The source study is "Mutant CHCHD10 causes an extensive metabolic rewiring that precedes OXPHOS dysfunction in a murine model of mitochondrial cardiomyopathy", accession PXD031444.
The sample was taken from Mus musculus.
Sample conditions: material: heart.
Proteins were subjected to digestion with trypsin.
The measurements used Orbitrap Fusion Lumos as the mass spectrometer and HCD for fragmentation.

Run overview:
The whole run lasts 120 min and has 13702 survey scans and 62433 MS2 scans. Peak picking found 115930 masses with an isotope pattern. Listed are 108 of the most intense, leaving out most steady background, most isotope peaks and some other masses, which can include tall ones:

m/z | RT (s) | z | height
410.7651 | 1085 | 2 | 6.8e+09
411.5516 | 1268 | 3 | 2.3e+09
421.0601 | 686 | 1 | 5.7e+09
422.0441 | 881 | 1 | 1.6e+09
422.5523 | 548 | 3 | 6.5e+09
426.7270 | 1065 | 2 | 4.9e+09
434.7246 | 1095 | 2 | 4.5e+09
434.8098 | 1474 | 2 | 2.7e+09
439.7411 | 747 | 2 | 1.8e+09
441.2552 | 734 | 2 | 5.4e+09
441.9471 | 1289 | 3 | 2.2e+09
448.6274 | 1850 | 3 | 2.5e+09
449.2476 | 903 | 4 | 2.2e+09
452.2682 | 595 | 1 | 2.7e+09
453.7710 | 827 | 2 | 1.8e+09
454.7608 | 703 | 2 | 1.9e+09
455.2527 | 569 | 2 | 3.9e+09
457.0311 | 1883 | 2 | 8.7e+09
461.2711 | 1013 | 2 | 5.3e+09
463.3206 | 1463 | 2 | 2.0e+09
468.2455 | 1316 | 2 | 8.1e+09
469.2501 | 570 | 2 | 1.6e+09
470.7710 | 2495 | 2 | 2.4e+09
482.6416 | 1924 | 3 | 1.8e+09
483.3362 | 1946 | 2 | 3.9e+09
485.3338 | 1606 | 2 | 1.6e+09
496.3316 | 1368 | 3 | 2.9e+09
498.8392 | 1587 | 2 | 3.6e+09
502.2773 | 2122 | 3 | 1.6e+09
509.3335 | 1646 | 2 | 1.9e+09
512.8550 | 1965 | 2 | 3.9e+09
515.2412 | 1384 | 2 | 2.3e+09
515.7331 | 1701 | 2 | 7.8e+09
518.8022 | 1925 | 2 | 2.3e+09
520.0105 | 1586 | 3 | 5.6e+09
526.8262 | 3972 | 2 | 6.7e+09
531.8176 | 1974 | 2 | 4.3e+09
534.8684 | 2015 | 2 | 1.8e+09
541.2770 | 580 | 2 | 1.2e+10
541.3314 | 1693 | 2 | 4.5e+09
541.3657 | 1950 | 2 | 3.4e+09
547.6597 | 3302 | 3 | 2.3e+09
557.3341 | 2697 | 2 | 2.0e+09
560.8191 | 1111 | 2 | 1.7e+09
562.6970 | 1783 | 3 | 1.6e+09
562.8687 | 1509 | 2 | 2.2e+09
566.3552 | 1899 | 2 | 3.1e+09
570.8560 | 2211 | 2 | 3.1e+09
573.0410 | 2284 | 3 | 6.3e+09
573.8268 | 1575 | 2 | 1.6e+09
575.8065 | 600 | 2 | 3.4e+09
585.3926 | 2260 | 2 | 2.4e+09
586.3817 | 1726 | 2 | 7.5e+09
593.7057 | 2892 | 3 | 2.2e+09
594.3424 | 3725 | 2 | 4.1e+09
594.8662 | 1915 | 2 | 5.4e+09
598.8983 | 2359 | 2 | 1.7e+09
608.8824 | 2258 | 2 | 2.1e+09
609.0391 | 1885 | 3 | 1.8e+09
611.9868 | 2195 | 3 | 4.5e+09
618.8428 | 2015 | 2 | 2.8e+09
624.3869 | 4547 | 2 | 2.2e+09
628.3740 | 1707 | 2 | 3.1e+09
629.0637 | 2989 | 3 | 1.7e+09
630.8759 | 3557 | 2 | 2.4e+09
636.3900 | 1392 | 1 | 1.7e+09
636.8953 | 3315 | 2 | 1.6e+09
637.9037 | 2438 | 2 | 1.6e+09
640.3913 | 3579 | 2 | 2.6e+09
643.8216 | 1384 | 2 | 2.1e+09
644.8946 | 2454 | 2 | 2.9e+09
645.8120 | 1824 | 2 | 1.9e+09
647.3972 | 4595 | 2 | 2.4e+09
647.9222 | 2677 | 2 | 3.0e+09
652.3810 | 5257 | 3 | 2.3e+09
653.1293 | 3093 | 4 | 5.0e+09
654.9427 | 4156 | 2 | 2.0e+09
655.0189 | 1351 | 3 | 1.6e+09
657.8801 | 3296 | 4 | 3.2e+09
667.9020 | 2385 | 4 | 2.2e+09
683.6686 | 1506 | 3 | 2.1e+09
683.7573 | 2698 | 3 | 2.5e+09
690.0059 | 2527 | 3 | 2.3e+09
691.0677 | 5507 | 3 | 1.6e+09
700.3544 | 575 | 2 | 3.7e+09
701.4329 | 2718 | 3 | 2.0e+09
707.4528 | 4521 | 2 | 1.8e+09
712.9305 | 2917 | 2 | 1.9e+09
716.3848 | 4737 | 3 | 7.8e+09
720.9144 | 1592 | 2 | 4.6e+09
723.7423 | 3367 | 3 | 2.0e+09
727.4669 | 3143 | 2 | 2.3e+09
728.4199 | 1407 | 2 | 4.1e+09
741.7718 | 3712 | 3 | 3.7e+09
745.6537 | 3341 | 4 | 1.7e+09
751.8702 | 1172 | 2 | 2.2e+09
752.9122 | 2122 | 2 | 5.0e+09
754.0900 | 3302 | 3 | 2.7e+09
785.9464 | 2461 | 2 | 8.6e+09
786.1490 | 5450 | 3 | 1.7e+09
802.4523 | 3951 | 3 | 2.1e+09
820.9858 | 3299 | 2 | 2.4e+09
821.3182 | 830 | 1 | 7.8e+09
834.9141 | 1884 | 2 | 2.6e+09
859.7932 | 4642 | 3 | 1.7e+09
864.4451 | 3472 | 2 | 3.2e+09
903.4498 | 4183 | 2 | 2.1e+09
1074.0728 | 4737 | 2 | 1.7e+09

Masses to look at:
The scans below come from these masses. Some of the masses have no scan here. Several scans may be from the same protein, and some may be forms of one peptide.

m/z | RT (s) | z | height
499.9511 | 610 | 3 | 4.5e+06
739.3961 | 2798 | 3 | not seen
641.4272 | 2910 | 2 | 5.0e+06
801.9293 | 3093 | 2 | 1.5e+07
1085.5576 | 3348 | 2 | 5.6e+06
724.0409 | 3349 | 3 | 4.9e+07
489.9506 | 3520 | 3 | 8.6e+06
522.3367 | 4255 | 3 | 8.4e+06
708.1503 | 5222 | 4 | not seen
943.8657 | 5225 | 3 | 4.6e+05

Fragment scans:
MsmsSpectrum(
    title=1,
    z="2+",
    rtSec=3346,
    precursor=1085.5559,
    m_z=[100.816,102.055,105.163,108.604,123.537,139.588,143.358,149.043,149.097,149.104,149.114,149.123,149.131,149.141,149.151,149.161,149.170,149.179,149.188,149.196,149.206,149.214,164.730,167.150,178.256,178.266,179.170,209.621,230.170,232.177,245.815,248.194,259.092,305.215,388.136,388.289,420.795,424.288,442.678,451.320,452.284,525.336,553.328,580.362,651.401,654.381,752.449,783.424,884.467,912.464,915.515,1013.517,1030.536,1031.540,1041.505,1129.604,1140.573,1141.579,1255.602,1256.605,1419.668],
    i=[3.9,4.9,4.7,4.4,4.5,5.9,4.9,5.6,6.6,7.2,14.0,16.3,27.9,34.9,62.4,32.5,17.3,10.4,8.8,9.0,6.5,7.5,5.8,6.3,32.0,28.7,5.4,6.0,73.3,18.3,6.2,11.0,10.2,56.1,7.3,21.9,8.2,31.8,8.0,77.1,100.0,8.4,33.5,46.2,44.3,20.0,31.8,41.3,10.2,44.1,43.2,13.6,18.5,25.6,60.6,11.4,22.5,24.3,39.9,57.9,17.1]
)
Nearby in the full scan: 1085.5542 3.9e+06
Proposed peptide: (+304.21)-FTTEEEVDYTAEK(+304.21) 0.99
Protein: Cysteine desulfurase (Nfs1, Q9Z1J3)
Ions assigned:
imm(E)	102.055
int EE	259.092
tag ion	305.215
int EEE	388.136
a1+	424.288
y1+	451.320
b1+	452.284
a2+	525.336
b2+	553.328
y2+	580.362
y3+	651.401
b3+	654.381
y4+	752.449
b4+	783.424
a5+	884.467
b5+	912.464
y5+	915.515
y6-NH3+	1013.517
y6+	1030.536
b6+	1041.505
y7+	1129.604
b7+	1140.573
b7+ isotope	1141.579
b8+	1255.602
b8+ isotope	1256.605

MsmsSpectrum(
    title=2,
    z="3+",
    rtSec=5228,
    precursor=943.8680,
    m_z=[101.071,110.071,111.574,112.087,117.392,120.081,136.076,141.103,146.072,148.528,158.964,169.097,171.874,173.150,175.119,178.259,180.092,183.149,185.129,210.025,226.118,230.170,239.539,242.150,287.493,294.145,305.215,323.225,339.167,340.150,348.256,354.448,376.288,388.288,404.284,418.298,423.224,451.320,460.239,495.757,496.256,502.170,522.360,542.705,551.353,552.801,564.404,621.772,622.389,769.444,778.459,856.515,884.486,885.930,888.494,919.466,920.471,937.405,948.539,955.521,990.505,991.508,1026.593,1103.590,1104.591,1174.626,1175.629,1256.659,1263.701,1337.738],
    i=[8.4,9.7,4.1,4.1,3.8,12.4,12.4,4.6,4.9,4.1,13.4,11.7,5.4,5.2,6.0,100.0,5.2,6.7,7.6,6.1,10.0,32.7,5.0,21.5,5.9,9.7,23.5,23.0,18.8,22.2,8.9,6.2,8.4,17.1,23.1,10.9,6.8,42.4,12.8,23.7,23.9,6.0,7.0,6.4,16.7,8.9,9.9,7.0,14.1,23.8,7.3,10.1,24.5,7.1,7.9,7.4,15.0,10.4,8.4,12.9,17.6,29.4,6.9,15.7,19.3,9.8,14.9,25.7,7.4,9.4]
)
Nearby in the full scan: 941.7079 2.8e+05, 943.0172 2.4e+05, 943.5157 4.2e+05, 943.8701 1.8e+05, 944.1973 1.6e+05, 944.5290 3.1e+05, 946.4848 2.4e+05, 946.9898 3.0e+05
Proposed peptide: (+304.21)-VFAFDAVSK(+304.21)PGMDYELK(+304.21) 0.90
Protein: Probable E3 ubiquitin-protein ligase IRF2BPL (Irf2bpl, Q8K3X4)
Ions assigned:
imm(F)	120.081
imm(Y)	136.076
tag ion	305.215
a1+	376.288
b1+	404.284
y1+	451.320
b2+	551.353
y2+	564.404
b3+	622.389
b9-H2O++	778.459
y4+	856.515
b5+	884.486
y10++	888.494
b6+	955.521
y14++	1104.591
y8+	1256.659

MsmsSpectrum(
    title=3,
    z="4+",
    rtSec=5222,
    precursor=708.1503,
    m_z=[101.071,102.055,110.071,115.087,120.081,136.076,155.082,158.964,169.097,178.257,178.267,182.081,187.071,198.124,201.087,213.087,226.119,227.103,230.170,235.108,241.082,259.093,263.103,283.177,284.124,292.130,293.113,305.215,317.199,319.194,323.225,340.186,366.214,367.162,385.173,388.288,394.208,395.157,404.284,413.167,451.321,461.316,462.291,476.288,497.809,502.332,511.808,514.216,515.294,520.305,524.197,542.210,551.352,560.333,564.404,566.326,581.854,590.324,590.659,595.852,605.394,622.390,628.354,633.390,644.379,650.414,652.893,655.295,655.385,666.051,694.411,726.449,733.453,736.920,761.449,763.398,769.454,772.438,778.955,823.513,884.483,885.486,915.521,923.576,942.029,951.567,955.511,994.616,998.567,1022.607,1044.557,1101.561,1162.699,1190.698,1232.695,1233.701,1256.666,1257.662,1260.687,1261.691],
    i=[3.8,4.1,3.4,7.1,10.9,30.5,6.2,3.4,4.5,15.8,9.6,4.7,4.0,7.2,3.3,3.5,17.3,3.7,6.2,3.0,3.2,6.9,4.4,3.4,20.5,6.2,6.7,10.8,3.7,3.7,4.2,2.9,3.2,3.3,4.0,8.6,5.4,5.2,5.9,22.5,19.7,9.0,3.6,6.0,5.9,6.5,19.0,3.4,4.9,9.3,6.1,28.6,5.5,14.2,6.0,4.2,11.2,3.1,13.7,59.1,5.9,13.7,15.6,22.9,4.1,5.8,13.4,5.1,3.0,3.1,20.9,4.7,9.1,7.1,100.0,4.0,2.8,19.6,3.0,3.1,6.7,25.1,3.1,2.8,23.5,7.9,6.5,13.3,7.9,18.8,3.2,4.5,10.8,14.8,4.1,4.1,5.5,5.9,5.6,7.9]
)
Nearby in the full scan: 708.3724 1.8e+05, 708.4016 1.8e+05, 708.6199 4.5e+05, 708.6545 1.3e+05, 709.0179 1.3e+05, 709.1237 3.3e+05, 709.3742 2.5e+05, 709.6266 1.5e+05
Same neutral mass as scan 2, in a different charge state and at about the same time. The peaks in common include that scan's b1+, b2+, b3+, b5+, y1+ and y2+.
Proposed peptide: (+304.21)-VFAFDAVSK(+304.21)PGMDYELK(+304.21) 0.90
Protein: Probable E3 ubiquitin-protein ligase IRF2BPL (Irf2bpl, Q8K3X4)
Ions assigned:
imm(E)	102.055
imm(F)	120.081
imm(Y)	136.076
tag ion	305.215
b1+	404.284
y1+	451.321
b2+	551.352
y2+	564.404
b3+	622.390
b4+	769.454
b9-NH3++	778.955
b5+	884.483

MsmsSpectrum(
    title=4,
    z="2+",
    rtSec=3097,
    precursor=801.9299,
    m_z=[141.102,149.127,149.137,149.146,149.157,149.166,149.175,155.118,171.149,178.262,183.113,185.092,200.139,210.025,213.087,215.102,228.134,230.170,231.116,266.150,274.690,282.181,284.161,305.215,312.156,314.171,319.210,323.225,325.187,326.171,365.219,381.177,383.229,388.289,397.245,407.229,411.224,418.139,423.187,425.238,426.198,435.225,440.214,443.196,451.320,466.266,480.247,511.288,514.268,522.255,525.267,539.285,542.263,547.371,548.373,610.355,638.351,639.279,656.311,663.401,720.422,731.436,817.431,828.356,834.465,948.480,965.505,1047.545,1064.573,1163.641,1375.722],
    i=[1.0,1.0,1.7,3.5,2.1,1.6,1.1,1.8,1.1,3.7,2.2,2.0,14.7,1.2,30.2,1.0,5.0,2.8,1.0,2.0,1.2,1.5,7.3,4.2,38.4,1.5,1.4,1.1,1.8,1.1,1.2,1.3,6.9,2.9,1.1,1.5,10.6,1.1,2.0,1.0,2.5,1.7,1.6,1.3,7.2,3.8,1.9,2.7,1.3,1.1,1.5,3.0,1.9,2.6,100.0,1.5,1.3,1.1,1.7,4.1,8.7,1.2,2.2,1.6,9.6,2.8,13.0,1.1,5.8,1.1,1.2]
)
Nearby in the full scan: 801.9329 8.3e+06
Proposed peptide: NLPDVVMNGDPK(+304.21) 0.99
Protein: Cysteine desulfurase (Nfs1, Q9Z1J3)
Ions assigned:
int PD-CO	185.092
a2+	200.139
int PD	213.087
int DV	215.102
b2+	228.134
int VM	231.116
tag ion	305.215
int PDV	312.156
int DVV	314.171
b3+	325.187
int LPD	326.171
int PDVV	411.224
int MNGD	418.139
b4-NH3+	423.187
int LPDV	425.238
b4+	440.214
y1+	451.320
a5+	511.288
b5-NH3+	522.255
b5+	539.285
int PDVVM	542.263
y2+	548.373
a6+	610.355
b6+	638.351
int PDVVMN	656.311
y3+	663.401
y4+	720.422
y5-NH3+	817.431
y5+	834.465
y6-NH3+	948.480
y6+	965.505
y7-NH3+	1047.545
y7+	1064.573
y8+	1163.641
y10+	1375.722

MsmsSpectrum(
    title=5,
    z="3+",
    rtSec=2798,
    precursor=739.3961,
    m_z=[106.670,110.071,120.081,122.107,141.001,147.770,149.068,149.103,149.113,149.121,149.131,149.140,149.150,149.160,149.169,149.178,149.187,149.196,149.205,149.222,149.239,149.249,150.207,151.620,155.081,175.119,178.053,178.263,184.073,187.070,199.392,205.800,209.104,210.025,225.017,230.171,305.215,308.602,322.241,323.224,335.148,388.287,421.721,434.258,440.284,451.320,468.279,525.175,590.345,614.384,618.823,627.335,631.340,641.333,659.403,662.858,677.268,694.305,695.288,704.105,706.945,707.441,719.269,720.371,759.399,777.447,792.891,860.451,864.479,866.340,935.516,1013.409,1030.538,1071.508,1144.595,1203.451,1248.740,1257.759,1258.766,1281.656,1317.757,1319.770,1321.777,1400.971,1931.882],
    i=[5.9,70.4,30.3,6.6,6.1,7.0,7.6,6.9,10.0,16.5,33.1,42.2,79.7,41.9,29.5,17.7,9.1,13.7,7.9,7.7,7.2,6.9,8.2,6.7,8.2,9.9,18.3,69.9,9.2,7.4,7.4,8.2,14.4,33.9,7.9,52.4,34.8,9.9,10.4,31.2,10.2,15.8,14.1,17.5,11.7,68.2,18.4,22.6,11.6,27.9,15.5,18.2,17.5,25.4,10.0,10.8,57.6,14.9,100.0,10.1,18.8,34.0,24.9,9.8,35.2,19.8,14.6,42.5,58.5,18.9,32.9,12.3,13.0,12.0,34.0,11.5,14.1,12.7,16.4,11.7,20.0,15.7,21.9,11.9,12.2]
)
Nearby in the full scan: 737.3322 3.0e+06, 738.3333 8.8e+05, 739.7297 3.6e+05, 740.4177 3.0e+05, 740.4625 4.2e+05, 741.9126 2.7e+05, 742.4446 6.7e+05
Proposed peptide: (+304.21)-YYQTIGNHASYYK(+304.21) 0.99
Protein: 26S proteasome non-ATPase regulatory subunit 13 (Psmd13, Q9WVJ2)
Ions assigned:
imm(H)	110.071
tag ion	305.215
a1+	440.284
y1+	451.320
b1+	468.279
y2+	614.384
b2+	631.340
b8++	641.333
b10++	720.371
b3+	759.399
y3+	777.447
b11-H2O++	792.891
b4+	860.451
y4+	864.479
y5+	935.516
b7+	1144.595
b8+	1281.656

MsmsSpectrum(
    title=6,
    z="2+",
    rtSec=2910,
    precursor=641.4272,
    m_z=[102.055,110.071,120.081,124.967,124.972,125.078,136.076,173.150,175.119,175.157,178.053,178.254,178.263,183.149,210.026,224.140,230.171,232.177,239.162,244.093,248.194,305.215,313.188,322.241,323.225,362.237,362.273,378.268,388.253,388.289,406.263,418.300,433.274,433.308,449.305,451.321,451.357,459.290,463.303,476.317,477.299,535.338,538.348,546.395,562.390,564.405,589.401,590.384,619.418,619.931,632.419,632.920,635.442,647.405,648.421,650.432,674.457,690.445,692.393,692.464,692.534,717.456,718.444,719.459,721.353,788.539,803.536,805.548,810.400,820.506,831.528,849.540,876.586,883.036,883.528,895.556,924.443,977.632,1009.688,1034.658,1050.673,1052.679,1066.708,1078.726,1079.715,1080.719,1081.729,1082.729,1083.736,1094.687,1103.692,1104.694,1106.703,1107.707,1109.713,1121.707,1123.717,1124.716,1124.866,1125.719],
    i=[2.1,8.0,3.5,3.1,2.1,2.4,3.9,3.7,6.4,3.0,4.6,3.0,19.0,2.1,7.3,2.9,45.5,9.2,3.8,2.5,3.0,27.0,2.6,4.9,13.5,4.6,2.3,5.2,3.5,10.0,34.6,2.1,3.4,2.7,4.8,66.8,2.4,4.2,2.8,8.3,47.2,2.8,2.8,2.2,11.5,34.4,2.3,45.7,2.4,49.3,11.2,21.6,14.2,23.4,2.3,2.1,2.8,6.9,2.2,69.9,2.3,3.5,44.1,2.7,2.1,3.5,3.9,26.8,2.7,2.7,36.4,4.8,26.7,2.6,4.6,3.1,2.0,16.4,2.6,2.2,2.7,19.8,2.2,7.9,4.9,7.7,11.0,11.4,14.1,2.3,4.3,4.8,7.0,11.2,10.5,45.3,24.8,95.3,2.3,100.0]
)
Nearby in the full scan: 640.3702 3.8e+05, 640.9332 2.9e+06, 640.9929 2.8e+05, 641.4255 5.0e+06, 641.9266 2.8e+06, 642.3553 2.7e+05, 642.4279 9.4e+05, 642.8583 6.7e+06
Proposed peptide: (+304.21)-TAIGALK(+304.21) 0.99
Protein: 26S proteasome non-ATPase regulatory subunit 13 (Psmd13, Q9WVJ2)
Ions assigned:
tag ion	305.215
int AIGA	313.188
a1+	378.268
b1+	406.263
y1-H2O+	433.308
a2+	449.305
y1+	451.321
b2-H2O+	459.290
b2+	477.299
y2-H2O+	546.395
a3+	562.390
y2+	564.405
b3+	590.384
prec-H2O++	632.419
y3+	635.442
b4+	647.405
y4-H2O+	674.457
a5+	690.445
y4+	692.464
b5+	718.444
a6+	803.536
y5+	805.548
b6+	831.528
y6+	876.586

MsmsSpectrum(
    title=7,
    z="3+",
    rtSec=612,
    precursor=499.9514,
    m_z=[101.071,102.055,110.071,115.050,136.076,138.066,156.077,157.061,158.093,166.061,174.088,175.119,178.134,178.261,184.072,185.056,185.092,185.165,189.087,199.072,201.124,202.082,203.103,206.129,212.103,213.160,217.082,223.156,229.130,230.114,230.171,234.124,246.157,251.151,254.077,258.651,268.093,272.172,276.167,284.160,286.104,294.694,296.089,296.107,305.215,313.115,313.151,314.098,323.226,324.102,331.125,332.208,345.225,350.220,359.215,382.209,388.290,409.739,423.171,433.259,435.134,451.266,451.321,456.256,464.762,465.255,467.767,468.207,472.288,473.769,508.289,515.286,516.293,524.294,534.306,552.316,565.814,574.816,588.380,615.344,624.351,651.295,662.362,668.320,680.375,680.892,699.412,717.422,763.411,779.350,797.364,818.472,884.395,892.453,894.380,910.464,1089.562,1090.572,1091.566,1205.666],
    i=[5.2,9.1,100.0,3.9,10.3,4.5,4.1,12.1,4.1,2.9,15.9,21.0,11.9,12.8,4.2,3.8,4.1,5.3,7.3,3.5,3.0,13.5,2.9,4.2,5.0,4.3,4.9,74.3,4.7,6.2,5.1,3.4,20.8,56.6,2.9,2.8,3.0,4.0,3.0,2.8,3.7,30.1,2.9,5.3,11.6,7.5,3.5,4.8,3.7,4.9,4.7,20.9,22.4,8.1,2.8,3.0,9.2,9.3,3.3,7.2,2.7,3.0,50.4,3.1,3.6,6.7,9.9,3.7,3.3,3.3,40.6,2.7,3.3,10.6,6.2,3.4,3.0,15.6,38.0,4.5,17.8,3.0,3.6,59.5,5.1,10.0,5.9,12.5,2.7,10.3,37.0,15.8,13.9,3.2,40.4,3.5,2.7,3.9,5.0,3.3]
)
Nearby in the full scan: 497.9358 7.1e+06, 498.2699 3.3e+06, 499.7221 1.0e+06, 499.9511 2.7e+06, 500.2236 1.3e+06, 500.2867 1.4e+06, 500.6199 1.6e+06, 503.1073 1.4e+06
Proposed peptide: HLVTTQTEHK(+304.21) 0.99
Protein: Cysteine desulfurase (Nfs1, Q9Z1J3)
Ions assigned:
imm(Q)	101.071
imm(E)	102.055
imm(H)	110.071
int TT-H2O	185.092
int LV-CO	185.165
int VT	201.124
int TT	203.103
int TQ-H2O	212.103
int LV	213.160
a2+	223.156
int TQ	230.114
b2+	251.151
y2++	294.694
tag ion	305.215
b3-H2O+	332.208
b3+	350.220
y3++	359.215
b7-H2O++	382.209
y4++	409.739
b4-H2O+	433.259
b4+	451.266
y1+	451.321
y5-H2O++	464.762
y5-NH3++	465.255
y5++	473.769
y6-H2O++	515.286
y6++	524.294
b5-H2O+	534.306
b5+	552.316
y7-H2O++	565.814
y7++	574.816
y2+	588.380
y8-H2O++	615.344
y8++	624.351
b6-H2O+	662.362
b6+	680.375
y9++	680.892
y3-H2O+	699.412
y3+	717.422
b7-H2O+	763.411
y4+	818.472
b8-H2O+	892.453
b8+	910.464

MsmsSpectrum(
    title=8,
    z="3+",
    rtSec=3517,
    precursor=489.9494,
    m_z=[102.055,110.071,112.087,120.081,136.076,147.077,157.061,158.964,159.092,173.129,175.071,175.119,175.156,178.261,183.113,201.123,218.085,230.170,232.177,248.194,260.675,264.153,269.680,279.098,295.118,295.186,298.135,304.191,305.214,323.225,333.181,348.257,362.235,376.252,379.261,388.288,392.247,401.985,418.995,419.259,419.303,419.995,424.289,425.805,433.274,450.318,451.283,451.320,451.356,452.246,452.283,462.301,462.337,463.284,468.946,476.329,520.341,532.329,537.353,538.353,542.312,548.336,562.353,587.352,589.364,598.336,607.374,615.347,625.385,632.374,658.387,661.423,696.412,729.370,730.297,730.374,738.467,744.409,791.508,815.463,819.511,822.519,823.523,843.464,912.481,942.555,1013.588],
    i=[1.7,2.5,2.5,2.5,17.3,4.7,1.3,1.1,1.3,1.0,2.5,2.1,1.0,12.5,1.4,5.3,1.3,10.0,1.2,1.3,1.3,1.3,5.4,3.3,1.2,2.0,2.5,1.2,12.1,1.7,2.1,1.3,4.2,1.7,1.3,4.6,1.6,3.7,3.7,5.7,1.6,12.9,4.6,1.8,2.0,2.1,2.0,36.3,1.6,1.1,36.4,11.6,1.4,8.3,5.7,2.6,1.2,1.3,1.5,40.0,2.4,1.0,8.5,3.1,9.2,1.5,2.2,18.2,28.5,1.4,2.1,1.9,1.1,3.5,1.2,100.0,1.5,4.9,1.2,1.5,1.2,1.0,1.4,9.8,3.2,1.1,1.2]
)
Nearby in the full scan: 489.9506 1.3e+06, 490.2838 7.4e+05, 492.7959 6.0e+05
Proposed peptide: (+304.21)-FYDLSSK(+304.21) 0.99
Protein: 26S proteasome non-ATPase regulatory subunit 13 (Psmd13, Q9WVJ2)
Ions assigned:
imm(F)	120.081
imm(Y)	136.076
int SS-CO	147.077
int SS-H2O	157.061
int LS-CO	173.129
int SS	175.071
int LS-H2O	183.113
int LS	201.123
y2-H2O++	260.675
y2++	269.680
int YD	279.098
y3-H2O++	304.191
tag ion	305.214
a1+	424.289
y1+	451.320
b1+	452.283
y2-H2O+	520.341
y2+	538.353
a2+	587.352
y3-H2O+	607.374
b2+	615.347
y3+	625.385
b3+	730.374
y4+	738.467
a4+	815.463
b4+	843.464
b5-H2O+	912.481

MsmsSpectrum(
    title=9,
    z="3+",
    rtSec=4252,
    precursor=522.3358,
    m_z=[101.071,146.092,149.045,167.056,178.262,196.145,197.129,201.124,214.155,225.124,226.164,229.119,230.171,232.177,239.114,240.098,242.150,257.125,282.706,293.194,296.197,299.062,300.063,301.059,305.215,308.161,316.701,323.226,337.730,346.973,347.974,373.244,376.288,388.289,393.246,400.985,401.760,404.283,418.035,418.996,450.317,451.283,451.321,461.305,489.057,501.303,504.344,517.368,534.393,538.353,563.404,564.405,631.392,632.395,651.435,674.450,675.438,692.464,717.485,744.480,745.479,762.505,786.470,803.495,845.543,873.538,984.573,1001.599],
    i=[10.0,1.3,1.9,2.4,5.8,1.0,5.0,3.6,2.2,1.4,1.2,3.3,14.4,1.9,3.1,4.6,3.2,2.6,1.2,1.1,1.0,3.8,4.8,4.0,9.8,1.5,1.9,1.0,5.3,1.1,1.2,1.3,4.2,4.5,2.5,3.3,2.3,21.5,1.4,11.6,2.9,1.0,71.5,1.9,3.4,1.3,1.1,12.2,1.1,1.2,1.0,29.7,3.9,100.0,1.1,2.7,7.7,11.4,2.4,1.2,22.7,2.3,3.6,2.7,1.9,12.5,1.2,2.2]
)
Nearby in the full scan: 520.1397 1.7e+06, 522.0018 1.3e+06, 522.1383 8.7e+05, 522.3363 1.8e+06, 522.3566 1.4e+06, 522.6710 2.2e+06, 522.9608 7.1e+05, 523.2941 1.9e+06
Proposed peptide: (+304.21)-VLDLQQIK(+304.21) 0.99
Protein: 26S proteasome non-ATPase regulatory subunit 13 (Psmd13, Q9WVJ2)
Ions assigned:
imm(Q)	101.071
int LD-CO	201.124
int LQ-CO	214.155
y1++	226.164
int LD	229.119
int LQ	242.150
int QQ	257.125
y2++	282.706
tag ion	305.215
a1+	376.288
b1+	404.283
y1+	451.321
b2+	517.368
y2+	564.405
b3+	632.395
y3-H2O+	674.450
y3-NH3+	675.438
y3+	692.464
a4+	717.485
b4+	745.479
y4-NH3+	803.495
a5+	845.543
b5+	873.538
b6-NH3+	984.573
b6+	1001.599

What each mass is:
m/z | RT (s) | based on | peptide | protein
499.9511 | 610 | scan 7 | HLVTTQTEHK(+304.21) | Nfs1
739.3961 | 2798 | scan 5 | (+304.21)-YYQTIGNHASYYK(+304.21) | Psmd13
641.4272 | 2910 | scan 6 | (+304.21)-TAIGALK(+304.21) | Psmd13
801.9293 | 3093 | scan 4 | NLPDVVMNGDPK(+304.21) | Nfs1
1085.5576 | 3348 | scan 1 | (+304.21)-FTTEEEVDYTAEK(+304.21) | Nfs1
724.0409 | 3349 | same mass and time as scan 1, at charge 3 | (+304.21)-FTTEEEVDYTAEK(+304.21) | Nfs1
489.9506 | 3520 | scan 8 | (+304.21)-FYDLSSK(+304.21) | Psmd13
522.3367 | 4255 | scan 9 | (+304.21)-VLDLQQIK(+304.21) | Psmd13
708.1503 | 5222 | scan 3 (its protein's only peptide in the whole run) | (+304.21)-VFAFDAVSK(+304.21)PGMDYELK(+304.21) | Irf2bpl (rests on one peptide)
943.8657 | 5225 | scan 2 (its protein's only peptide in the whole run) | (+304.21)-VFAFDAVSK(+304.21)PGMDYELK(+304.21) | Irf2bpl (rests on one peptide)

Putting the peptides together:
- Scans 1, 4 and 7: 3 peptides of Cysteine desulfurase (Nfs1, Q9Z1J3). These scans cover residues 150-159, 338-349 and 415-427 of its 459 residues.
- Scans 5, 6, 8 and 9: 4 peptides of 26S proteasome non-ATPase regulatory subunit 13 (Psmd13, Q9WVJ2). These scans cover residues 116-122, 155-174 and 340-347 of its 376 residues.